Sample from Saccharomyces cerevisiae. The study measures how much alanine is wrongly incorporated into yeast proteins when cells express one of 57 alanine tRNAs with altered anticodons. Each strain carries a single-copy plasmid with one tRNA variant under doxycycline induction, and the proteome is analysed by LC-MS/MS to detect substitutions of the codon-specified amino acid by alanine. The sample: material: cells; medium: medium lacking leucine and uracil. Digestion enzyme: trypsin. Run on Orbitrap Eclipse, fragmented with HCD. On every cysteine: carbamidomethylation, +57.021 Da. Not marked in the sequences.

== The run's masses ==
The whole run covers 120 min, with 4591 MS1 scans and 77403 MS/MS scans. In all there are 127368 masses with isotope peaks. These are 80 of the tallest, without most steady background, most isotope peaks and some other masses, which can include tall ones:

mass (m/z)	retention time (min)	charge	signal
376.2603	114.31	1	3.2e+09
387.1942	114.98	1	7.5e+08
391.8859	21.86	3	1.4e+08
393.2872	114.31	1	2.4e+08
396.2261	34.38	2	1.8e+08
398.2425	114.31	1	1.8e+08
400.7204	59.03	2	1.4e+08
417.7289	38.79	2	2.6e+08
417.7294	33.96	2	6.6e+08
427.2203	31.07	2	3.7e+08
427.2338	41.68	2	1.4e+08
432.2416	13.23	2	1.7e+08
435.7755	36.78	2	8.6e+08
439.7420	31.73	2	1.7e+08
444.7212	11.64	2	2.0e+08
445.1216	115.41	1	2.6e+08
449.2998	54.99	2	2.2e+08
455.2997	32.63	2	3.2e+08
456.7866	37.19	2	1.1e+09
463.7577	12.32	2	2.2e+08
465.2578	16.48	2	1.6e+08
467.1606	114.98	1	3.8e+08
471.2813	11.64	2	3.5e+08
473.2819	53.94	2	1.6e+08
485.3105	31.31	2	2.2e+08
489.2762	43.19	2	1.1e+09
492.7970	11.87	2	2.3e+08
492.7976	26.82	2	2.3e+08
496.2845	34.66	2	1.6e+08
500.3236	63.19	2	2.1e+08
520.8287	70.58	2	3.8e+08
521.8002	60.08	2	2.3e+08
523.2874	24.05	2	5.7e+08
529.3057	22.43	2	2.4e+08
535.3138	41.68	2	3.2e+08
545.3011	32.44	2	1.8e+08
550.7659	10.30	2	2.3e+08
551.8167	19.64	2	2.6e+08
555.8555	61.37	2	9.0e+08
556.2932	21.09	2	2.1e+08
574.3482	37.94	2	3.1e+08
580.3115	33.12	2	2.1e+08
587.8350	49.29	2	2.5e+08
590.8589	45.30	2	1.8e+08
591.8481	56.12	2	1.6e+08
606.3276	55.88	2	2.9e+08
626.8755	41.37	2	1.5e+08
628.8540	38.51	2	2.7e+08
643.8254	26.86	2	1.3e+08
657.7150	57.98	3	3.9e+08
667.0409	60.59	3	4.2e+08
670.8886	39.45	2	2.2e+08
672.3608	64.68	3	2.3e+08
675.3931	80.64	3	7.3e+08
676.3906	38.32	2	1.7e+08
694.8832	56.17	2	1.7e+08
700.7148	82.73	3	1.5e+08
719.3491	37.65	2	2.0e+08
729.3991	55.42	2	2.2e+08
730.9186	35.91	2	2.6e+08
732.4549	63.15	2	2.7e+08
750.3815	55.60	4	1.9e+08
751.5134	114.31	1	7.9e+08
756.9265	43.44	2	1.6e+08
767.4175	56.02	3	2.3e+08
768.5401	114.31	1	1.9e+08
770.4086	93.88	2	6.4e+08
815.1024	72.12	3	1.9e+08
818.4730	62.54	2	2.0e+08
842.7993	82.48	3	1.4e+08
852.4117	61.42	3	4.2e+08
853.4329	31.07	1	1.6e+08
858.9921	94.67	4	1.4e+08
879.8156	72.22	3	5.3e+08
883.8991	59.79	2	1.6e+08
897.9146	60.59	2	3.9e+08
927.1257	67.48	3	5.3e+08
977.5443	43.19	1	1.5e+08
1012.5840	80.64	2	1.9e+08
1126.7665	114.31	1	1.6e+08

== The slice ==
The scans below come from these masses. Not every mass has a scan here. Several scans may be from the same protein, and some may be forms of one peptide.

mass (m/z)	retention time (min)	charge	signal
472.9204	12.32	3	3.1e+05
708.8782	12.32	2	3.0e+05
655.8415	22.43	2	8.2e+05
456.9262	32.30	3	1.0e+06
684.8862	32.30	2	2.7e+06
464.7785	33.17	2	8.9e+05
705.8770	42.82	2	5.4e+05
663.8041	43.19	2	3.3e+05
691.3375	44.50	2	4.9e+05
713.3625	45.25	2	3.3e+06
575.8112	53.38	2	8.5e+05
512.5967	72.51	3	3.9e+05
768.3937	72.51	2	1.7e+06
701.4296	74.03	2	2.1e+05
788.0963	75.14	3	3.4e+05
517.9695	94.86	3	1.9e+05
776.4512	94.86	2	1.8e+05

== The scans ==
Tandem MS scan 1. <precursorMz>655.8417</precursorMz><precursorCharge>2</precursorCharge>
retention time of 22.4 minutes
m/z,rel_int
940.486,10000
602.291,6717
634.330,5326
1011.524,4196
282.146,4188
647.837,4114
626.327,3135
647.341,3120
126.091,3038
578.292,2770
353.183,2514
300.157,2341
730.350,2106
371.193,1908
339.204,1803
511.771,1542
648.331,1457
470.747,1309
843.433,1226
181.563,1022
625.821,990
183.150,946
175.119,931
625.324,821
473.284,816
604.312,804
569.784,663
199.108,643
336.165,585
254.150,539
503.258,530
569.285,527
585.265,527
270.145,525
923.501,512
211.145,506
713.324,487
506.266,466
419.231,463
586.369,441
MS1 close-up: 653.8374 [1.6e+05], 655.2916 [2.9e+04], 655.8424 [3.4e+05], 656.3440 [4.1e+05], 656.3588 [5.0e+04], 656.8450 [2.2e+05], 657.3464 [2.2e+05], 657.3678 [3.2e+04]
Fragment ions: y8 = 940.49; y5 = 602.29; y9 = 1011.52; b2-H2O = 282.15; immonium K(ac)-NH3 = 126.09; b3-H2O = 353.18; b2 = 300.16; y6 = 730.35; b3 = 371.19; K(+42.01)AP internal = 339.20; y8²⁺ = 470.75; y7 = 843.43; PL-CO internal = 183.15; y1 = 175.12; y5-NH3 = 585.27; PL internal = 211.15; y6-NH3 = 713.32; y9²⁺ = 506.27
First choice: EK(+42.01)APLQPNSER
ID confidence: near certain
Protein: Cohesin subunit SCC3 (IRR1, P40541)

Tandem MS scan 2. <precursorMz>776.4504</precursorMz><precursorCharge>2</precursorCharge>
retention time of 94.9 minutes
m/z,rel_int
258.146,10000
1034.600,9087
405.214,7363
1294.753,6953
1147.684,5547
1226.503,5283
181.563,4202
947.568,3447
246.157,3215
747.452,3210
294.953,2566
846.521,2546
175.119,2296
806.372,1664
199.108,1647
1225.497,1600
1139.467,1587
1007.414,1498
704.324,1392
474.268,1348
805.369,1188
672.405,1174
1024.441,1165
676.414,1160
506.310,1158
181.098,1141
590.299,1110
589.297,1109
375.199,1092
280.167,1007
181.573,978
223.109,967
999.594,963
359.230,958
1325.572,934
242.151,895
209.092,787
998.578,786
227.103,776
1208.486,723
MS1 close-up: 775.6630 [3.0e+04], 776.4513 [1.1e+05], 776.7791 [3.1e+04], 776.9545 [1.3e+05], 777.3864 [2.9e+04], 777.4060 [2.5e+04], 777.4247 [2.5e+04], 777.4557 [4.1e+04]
Fragment ions: b2 = 258.15; y9 = 1034.60; b3 = 405.21; y11 = 1294.75; y10 = 1147.68; y8 = 947.57; y2 = 246.16; y6 = 747.45; y7 = 846.52; y1 = 175.12; y5 = 676.41; y4 = 506.31; AK(+42.01) internal = 242.15
First choice: SK(+42.01)FLSTVAK(+42.01)FLAR
ID confidence: very likely
Protein: Cohesin subunit SCC3 (IRR1, P40541)

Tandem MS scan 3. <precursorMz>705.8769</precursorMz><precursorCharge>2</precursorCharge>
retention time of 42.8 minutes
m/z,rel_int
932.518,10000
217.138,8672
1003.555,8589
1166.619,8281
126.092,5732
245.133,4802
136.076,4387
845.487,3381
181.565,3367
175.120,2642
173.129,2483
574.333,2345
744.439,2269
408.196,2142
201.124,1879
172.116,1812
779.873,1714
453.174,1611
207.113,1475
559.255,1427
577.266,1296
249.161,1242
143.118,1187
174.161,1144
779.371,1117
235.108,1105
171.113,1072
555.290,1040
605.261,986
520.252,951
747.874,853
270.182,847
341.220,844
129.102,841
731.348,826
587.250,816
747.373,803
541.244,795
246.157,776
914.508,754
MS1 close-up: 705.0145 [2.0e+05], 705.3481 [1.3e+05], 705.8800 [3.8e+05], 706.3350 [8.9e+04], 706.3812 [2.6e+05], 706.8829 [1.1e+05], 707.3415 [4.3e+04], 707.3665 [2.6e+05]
Fragment ions: y8 = 932.52; a2 = 217.14; y9 = 1003.56; y10 = 1166.62; immonium K(ac)-NH3 = 126.09; b2 = 245.13; immonium Y = 136.08; y7 = 845.49; y1 = 175.12; y5 = 574.33; y6 = 744.44; b3 = 408.20; YA-CO internal = 207.11; immonium K(ac) = 143.12; YA internal = 235.11; y2 = 246.16; y8-H2O = 914.51
First choice: MLYASTK(+42.01)NTLAR
ID confidence: near certain
Protein: Twinfilin-1 (TWF1, P53250)

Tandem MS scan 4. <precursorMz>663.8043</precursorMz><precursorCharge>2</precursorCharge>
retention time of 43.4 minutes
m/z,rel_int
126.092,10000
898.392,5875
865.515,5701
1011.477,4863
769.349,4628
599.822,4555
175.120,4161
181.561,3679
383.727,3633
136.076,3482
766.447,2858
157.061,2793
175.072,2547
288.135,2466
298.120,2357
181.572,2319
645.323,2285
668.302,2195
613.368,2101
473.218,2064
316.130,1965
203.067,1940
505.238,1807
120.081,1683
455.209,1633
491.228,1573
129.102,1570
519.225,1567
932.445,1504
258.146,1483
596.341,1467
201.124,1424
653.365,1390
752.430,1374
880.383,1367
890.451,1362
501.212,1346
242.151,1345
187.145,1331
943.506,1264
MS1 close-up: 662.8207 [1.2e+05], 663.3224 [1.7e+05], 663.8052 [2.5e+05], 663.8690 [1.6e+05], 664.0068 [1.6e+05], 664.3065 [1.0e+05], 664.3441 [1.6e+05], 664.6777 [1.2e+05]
Fragment ions: y7 = 898.39; y8 = 1011.48; y6 = 769.35; y1 = 175.12; immonium Y = 136.08; a2 = 288.14; b2-H2O = 298.12; y5 = 668.30; b2 = 316.13; y4 = 505.24; y7-H2O = 880.38
First choice: EWLETYSENR
ID confidence: near certain
Protein: Cohesin subunit SCC3 (IRR1, P40541)

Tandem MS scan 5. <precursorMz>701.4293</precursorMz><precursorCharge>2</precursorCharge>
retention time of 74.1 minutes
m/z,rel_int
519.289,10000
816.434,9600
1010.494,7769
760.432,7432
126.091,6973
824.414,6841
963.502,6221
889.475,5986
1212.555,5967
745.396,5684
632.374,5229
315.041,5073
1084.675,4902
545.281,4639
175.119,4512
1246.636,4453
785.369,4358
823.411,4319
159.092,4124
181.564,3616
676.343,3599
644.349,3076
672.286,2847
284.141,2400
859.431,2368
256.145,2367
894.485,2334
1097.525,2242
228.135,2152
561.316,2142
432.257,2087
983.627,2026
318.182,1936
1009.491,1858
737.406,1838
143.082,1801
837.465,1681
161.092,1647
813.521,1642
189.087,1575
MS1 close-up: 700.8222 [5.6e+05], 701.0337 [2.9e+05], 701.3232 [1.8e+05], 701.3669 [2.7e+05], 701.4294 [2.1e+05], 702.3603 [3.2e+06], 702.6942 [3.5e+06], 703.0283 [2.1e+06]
Fragment ions: immonium K(ac)-NH3 = 126.09; y9 = 1084.68; y1 = 175.12; y8 = 983.63; b2 = 318.18; y7 = 813.52
First choice: FK(+42.01)TK(+42.01)ILEVAIR
ID confidence: long shot
Protein: Cohesin subunit SCC3 (IRR1, P40541), if the peptide is right

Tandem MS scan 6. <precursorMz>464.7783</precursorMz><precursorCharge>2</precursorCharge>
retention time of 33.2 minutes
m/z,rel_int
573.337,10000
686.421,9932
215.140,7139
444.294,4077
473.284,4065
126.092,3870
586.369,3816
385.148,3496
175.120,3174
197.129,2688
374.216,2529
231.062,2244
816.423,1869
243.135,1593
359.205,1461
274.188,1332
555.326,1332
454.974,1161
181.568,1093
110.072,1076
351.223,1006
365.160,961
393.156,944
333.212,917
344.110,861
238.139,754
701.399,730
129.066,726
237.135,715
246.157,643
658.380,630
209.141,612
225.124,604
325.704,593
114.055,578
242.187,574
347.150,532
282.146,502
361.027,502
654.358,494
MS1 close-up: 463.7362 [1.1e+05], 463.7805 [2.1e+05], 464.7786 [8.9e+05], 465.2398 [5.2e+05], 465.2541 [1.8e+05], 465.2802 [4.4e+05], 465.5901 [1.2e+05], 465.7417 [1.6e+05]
Fragment ions: y4 = 573.34; y5 = 686.42; a2 = 215.14; y3 = 444.29; immonium K(ac)-NH3 = 126.09; y1 = 175.12; b2 = 243.14; y2 = 274.19; y4-H2O = 555.33; b2-H2O = 225.12
First choice: EIIEK(+42.01)VR
ID confidence: very likely
Protein: Cohesin subunit SCC3 (IRR1, P40541)

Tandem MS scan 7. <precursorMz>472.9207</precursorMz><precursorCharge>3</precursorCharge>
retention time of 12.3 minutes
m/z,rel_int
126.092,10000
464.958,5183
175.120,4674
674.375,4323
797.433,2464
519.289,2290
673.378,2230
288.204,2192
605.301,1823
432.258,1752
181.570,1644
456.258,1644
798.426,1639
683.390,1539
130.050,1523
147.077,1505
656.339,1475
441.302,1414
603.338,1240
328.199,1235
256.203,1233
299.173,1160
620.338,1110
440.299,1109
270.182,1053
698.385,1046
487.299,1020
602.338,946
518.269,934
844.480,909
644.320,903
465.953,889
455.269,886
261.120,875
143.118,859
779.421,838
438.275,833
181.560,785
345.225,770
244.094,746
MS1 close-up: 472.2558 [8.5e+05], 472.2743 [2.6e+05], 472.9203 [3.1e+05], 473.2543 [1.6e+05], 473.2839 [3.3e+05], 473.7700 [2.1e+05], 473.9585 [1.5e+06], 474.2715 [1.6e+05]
Fragment ions: immonium K(ac)-NH3 = 126.09; y1 = 175.12; y4 = 519.29; y3 = 432.26; y2-NH3 = 328.20; y5 = 620.34; a1 = 143.12; b3 = 438.28; y2 = 345.23
First choice: K(+42.01)PK(+42.01)SASNTSSK(+42.01)R
ID confidence: very likely
Protein: Cohesin subunit SCC3 (IRR1, P40541)

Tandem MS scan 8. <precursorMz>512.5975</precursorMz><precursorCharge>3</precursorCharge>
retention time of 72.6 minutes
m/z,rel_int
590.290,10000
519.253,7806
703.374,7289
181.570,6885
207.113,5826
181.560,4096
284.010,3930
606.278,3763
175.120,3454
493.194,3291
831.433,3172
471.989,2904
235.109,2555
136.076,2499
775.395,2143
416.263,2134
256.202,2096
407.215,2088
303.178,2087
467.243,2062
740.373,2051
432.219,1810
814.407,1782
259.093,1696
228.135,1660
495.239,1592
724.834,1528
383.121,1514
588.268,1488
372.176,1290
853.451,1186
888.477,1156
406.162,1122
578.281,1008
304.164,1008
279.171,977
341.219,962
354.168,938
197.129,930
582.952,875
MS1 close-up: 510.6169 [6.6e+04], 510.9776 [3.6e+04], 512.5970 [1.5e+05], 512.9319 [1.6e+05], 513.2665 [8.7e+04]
Fragment ions: y5 = 590.29; y4 = 519.25; y6 = 703.37; a2 = 207.11; b5 = 606.28; y1 = 175.12; b4 = 493.19; y7 = 831.43; b2 = 235.11; y7-H2O²⁺ = 407.22; y3 = 432.22; y7-NH3 = 814.41; EE internal = 259.09; VQ internal = 228.14; b5-H2O = 588.27; EEL internal = 372.18; FEE internal = 406.16; a5 = 578.28; y2 = 304.16; LVQ internal = 341.22; EEL-H2O internal = 354.17
First choice: SFEELVQLASQER
ID confidence: near certain
Protein: Twinfilin-1 (TWF1, P53250)

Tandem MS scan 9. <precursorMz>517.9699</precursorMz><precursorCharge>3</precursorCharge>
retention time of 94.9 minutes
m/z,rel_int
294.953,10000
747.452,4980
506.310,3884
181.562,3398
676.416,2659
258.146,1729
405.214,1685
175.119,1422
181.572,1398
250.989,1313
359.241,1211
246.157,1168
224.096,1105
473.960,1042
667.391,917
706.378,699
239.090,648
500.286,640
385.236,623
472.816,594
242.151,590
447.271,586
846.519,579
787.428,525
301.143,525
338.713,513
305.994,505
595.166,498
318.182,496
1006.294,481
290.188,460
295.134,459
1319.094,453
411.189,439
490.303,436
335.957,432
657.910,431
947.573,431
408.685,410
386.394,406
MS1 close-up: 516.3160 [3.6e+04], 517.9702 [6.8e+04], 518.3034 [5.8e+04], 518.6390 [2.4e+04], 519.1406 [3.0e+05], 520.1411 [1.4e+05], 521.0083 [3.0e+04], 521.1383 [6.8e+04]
Same neutral mass as scan 2, at another charge and at about the same time. Shared peaks include scan 2's b3, y1, y2, y4, y5, y6, y7 and y8.
Fragment ions: y6 = 747.45; y4 = 506.31; y5 = 676.42; b2 = 258.15; b3 = 405.21; y1 = 175.12; y3 = 359.24; y2 = 246.16; b6 = 706.38; b4-H2O = 500.29; AK(+42.01) internal = 242.15; y7 = 846.52; y5²⁺ = 338.71; K(+42.01)F internal = 318.18; K(+42.01)F-CO internal = 290.19; y8 = 947.57
First choice: SK(+42.01)FLSTVAK(+42.01)FLAR
ID confidence: very likely
Protein: Cohesin subunit SCC3 (IRR1, P40541)

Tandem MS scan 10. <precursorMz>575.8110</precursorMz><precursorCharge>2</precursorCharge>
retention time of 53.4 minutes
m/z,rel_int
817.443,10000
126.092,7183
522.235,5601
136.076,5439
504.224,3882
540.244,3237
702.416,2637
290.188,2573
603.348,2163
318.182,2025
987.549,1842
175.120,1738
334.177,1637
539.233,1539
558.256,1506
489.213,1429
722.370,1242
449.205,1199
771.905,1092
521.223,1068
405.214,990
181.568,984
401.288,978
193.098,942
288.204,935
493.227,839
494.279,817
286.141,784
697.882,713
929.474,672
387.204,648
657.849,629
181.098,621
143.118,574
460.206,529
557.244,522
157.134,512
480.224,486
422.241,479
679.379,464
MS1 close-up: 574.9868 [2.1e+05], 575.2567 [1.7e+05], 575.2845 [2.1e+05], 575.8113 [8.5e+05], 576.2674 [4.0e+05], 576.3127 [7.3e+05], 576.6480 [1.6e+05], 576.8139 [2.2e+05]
Fragment ions: y7 = 817.44; immonium K(ac)-NH3 = 126.09; immonium Y = 136.08; y6 = 702.42; y5 = 603.35; y8 = 987.55; y1 = 175.12; b2 = 334.18; b3 = 449.21; y3 = 401.29; y2 = 288.20; y8²⁺ = 494.28; K(+42.01)D internal = 286.14; immonium K(ac) = 143.12
First choice: YK(+42.01)DVSDLIR
ID confidence: near certain
Protein: Cohesin subunit SCC3 (IRR1, P40541)

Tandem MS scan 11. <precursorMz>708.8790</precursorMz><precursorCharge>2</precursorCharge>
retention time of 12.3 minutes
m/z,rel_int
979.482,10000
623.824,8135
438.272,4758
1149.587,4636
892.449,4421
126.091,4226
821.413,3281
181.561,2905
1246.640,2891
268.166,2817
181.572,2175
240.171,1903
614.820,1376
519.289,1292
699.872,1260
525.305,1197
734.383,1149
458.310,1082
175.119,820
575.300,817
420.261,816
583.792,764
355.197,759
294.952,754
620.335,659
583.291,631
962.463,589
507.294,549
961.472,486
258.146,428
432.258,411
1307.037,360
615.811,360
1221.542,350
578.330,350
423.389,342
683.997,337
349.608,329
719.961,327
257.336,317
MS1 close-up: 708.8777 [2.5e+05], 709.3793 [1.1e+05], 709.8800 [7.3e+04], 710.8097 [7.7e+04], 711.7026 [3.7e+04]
The same neutral mass as scan 7, in a different charge state and at about the same time. Recurring here: scan 7's b3, y1, y3, y4 and y5.
Fragment ions: y9 = 979.48; y11²⁺ = 623.82; b3 = 438.27; y10 = 1149.59; y8 = 892.45; immonium K(ac)-NH3 = 126.09; y7 = 821.41; y11 = 1246.64; b2 = 268.17; a2 = 240.17; y11-H2O²⁺ = 614.82; y4 = 519.29; precursor-H2O²⁺ = 699.87; b4 = 525.31; y6 = 734.38; y1 = 175.12; y10²⁺ = 575.30; b3-H2O = 420.26; PK(+42.01)S internal = 355.20; y5 = 620.34; y9-NH3 = 962.46; b4-H2O = 507.29; y9-H2O = 961.47; K(+42.01)S internal = 258.15; y3 = 432.26; b5-H2O = 578.33
First choice: K(+42.01)PK(+42.01)SASNTSSK(+42.01)R
ID confidence: very likely
Protein: Cohesin subunit SCC3 (IRR1, P40541)

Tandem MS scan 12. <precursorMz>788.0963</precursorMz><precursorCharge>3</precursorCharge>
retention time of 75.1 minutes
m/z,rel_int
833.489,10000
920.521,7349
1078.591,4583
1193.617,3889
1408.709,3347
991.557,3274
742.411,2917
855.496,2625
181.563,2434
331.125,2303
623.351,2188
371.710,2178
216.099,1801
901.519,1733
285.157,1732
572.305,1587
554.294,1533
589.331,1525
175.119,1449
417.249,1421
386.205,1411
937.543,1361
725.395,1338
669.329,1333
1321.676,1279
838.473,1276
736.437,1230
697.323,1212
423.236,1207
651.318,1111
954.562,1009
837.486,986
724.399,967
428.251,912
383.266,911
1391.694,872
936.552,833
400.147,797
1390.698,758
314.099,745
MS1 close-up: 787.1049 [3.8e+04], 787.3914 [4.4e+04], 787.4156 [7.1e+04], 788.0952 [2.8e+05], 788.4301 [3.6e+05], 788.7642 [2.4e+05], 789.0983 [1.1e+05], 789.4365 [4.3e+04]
Fragment ions: y7 = 833.49; y8 = 920.52; y10 = 1078.59; y11 = 1193.62; y13 = 1408.71; y9 = 991.56; b6 = 742.41; b7 = 855.50; SQD internal = 331.13; y5 = 623.35; b6²⁺ = 371.71; NT internal = 216.10; b2 = 285.16; b5 = 572.31; b5-H2O = 554.29; y1 = 175.12; y7²⁺ = 417.25; b3 = 386.21; b8-NH3 = 937.54; y12 = 1321.68; b7-NH3 = 838.47; y6 = 736.44; y3 = 423.24; b8 = 954.56; b7-H2O = 837.49; b6-H2O = 724.40; b7²⁺ = 428.25; VK(+42.01)L internal = 383.27; y13-NH3 = 1391.69; b8-H2O = 936.55; y13-H2O = 1390.70
First choice: K(+42.01)NTSVK(+42.01)LVSQDSASPLSLTFR
ID confidence: likely
Alternatives: (+42.01)-KNTSVK(+42.01)LVSQDSASPLSLTFR, long shot
Protein: Twinfilin-1 (TWF1, P53250)

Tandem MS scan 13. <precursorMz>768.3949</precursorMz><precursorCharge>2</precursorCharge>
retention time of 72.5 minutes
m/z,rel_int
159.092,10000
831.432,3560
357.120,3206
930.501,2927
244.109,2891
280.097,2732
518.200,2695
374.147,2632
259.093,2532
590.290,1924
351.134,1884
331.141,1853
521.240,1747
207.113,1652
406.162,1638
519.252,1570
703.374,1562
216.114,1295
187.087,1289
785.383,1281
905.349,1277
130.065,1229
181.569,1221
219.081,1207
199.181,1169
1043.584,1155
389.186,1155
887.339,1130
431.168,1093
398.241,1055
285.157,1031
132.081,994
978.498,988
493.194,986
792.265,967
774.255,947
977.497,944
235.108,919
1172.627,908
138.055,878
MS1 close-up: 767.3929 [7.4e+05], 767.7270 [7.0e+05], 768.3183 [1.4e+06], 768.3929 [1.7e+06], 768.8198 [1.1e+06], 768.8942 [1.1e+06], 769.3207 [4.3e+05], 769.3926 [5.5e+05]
Same neutral mass as scan 8, in a different charge state and at about the same time. Recurring here: that scan's b2, b4, y4, y5, y6 and y7.
Fragment ions: y7 = 831.43; y8 = 930.50; y5 = 590.29; a2 = 207.11; FEE internal = 406.16; y4 = 519.25; y6 = 703.37; y9 = 1043.58; b4 = 493.19; b2 = 235.11; y10 = 1172.63
First choice: SFEELVQLASQER
ID confidence: near certain
Protein: Twinfilin-1 (TWF1, P53250)

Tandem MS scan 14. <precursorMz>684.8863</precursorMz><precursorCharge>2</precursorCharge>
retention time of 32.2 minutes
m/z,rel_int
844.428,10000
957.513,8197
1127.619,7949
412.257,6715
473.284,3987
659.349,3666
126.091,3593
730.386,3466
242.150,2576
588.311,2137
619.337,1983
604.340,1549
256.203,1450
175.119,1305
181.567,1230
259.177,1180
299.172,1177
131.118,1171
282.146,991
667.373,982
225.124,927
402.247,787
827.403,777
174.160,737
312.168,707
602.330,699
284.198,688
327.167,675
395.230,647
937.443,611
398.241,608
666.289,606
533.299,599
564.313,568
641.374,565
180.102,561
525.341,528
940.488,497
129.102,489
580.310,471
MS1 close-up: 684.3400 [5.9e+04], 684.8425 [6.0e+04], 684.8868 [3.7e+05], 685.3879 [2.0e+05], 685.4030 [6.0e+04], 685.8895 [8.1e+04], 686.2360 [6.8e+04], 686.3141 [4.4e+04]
Fragment ions: y8 = 844.43; y9 = 957.51; y10 = 1127.62; b3 = 412.26; y4 = 473.28; y6 = 659.35; immonium K(ac)-NH3 = 126.09; y7 = 730.39; b2 = 242.15; y5 = 588.31; y11-H2O²⁺ = 619.34; K(+42.01)L-CO internal = 256.20; y1 = 175.12; QK(+42.01) internal = 299.17; b2-NH3 = 225.12; y3 = 402.25; y8-NH3 = 827.40; K(+42.01)L internal = 284.20; b3-NH3 = 395.23; K(+42.01)LN internal = 398.24; y10²⁺ = 564.31; b4 = 525.34; y9-NH3 = 940.49
First choice: IQK(+42.01)LNAADAGK(+42.01)R
ID confidence: very likely
Protein: Sterol O-acyltransferase 2 (ARE2, P53629)

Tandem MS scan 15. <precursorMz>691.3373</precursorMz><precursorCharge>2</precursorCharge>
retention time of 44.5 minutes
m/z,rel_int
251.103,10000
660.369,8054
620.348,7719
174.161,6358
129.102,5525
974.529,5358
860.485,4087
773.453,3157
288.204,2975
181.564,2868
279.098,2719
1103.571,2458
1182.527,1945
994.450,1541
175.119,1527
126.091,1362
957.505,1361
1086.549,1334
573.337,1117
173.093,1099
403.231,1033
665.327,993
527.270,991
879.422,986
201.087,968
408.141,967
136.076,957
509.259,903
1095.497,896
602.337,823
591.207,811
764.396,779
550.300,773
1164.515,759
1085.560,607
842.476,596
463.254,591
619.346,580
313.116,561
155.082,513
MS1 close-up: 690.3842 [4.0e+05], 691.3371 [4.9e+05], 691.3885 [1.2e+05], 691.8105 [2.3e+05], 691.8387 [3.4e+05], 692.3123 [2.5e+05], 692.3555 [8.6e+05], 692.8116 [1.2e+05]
Fragment ions: a2 = 251.10; y5 = 660.37; y8 = 974.53; y7 = 860.49; y6 = 773.45; y2 = 288.20; b2 = 279.10; y9 = 1103.57; y1 = 175.12; immonium K(ac)-NH3 = 126.09; y8-NH3 = 957.51; y9-NH3 = 1086.55; y4 = 573.34; y3 = 403.23; b3 = 408.14; immonium Y = 136.08; b5-H2O = 591.21; y9-H2O = 1085.56; y7-H2O = 842.48
First choice: DYENSISK(+42.01)DLR
ID confidence: near certain
Protein: Cohesin subunit SCC3 (IRR1, P40541)

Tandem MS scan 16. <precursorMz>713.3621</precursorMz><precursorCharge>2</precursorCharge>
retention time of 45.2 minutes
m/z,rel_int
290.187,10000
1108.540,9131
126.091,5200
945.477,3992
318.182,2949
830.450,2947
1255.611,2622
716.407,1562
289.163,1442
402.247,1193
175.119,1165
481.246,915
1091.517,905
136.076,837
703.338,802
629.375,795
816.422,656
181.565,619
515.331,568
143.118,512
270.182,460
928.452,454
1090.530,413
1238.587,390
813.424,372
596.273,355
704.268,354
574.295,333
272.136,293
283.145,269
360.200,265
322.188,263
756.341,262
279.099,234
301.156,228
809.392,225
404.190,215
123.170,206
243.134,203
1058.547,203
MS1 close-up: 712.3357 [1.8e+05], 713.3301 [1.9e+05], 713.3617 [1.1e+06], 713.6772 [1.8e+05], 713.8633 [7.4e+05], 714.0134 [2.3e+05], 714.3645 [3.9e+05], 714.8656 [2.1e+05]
Fragment ions: a2 = 290.19; y9 = 1108.54; immonium K(ac)-NH3 = 126.09; y8 = 945.48; b2 = 318.18; y7 = 830.45; y10 = 1255.61; y6 = 716.41; y2 = 289.16; y3 = 402.25; y1 = 175.12; b3 = 481.25; y9-NH3 = 1091.52; immonium Y = 136.08; y5 = 629.38; y4 = 515.33; a1 = 143.12; y8-NH3 = 928.45; y9-H2O = 1090.53; y10-NH3 = 1238.59; y7-NH3 = 813.42; b4 = 596.27; y2-NH3 = 272.14; YD internal = 279.10; b2-NH3 = 301.16
First choice: K(+42.01)FYDNSNLINR
ID confidence: near certain
Protein: Protein CCC1 (CCC1, P47818)

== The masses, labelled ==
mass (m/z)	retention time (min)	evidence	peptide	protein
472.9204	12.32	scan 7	K(+42.01)PK(+42.01)SASNTSSK(+42.01)R	IRR1
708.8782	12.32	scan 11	K(+42.01)PK(+42.01)SASNTSSK(+42.01)R	IRR1
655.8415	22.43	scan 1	EK(+42.01)APLQPNSER	IRR1
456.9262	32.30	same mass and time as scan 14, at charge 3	IQK(+42.01)LNAADAGK(+42.01)R	ARE2
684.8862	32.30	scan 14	IQK(+42.01)LNAADAGK(+42.01)R	ARE2
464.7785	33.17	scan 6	EIIEK(+42.01)VR	IRR1
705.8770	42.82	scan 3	MLYASTK(+42.01)NTLAR	TWF1
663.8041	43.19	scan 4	EWLETYSENR	IRR1
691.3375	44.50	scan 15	DYENSISK(+42.01)DLR	IRR1
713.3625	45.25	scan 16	K(+42.01)FYDNSNLINR	CCC1
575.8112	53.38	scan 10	YK(+42.01)DVSDLIR	IRR1
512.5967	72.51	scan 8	SFEELVQLASQER	TWF1
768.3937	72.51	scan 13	SFEELVQLASQER	TWF1
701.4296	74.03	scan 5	FK(+42.01)TK(+42.01)ILEVAIR (only a guess)	IRR1, if the peptide is right
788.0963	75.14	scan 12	K(+42.01)NTSVK(+42.01)LVSQDSASPLSLTFR (site uncertain)	TWF1
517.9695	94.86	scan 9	SK(+42.01)FLSTVAK(+42.01)FLAR	IRR1
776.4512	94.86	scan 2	SK(+42.01)FLSTVAK(+42.01)FLAR	IRR1

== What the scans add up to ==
- Scans 1, 2, 4, 6, 7, 9, 10, 11 and 15: 7 peptides of Cohesin subunit SCC3 (IRR1, P40541). These scans cover residues 85-96, 155-164, 371-379, 512-524, 873-890 and 1085-1095 of its 1150 residues. Scan 5 may belong here too.
- Scans 3, 8, 12 and 13: 3 peptides of Twinfilin-1 (TWF1, P53250). These scans cover residues 48-60, 91-102 and 159-179 of its 332 residues.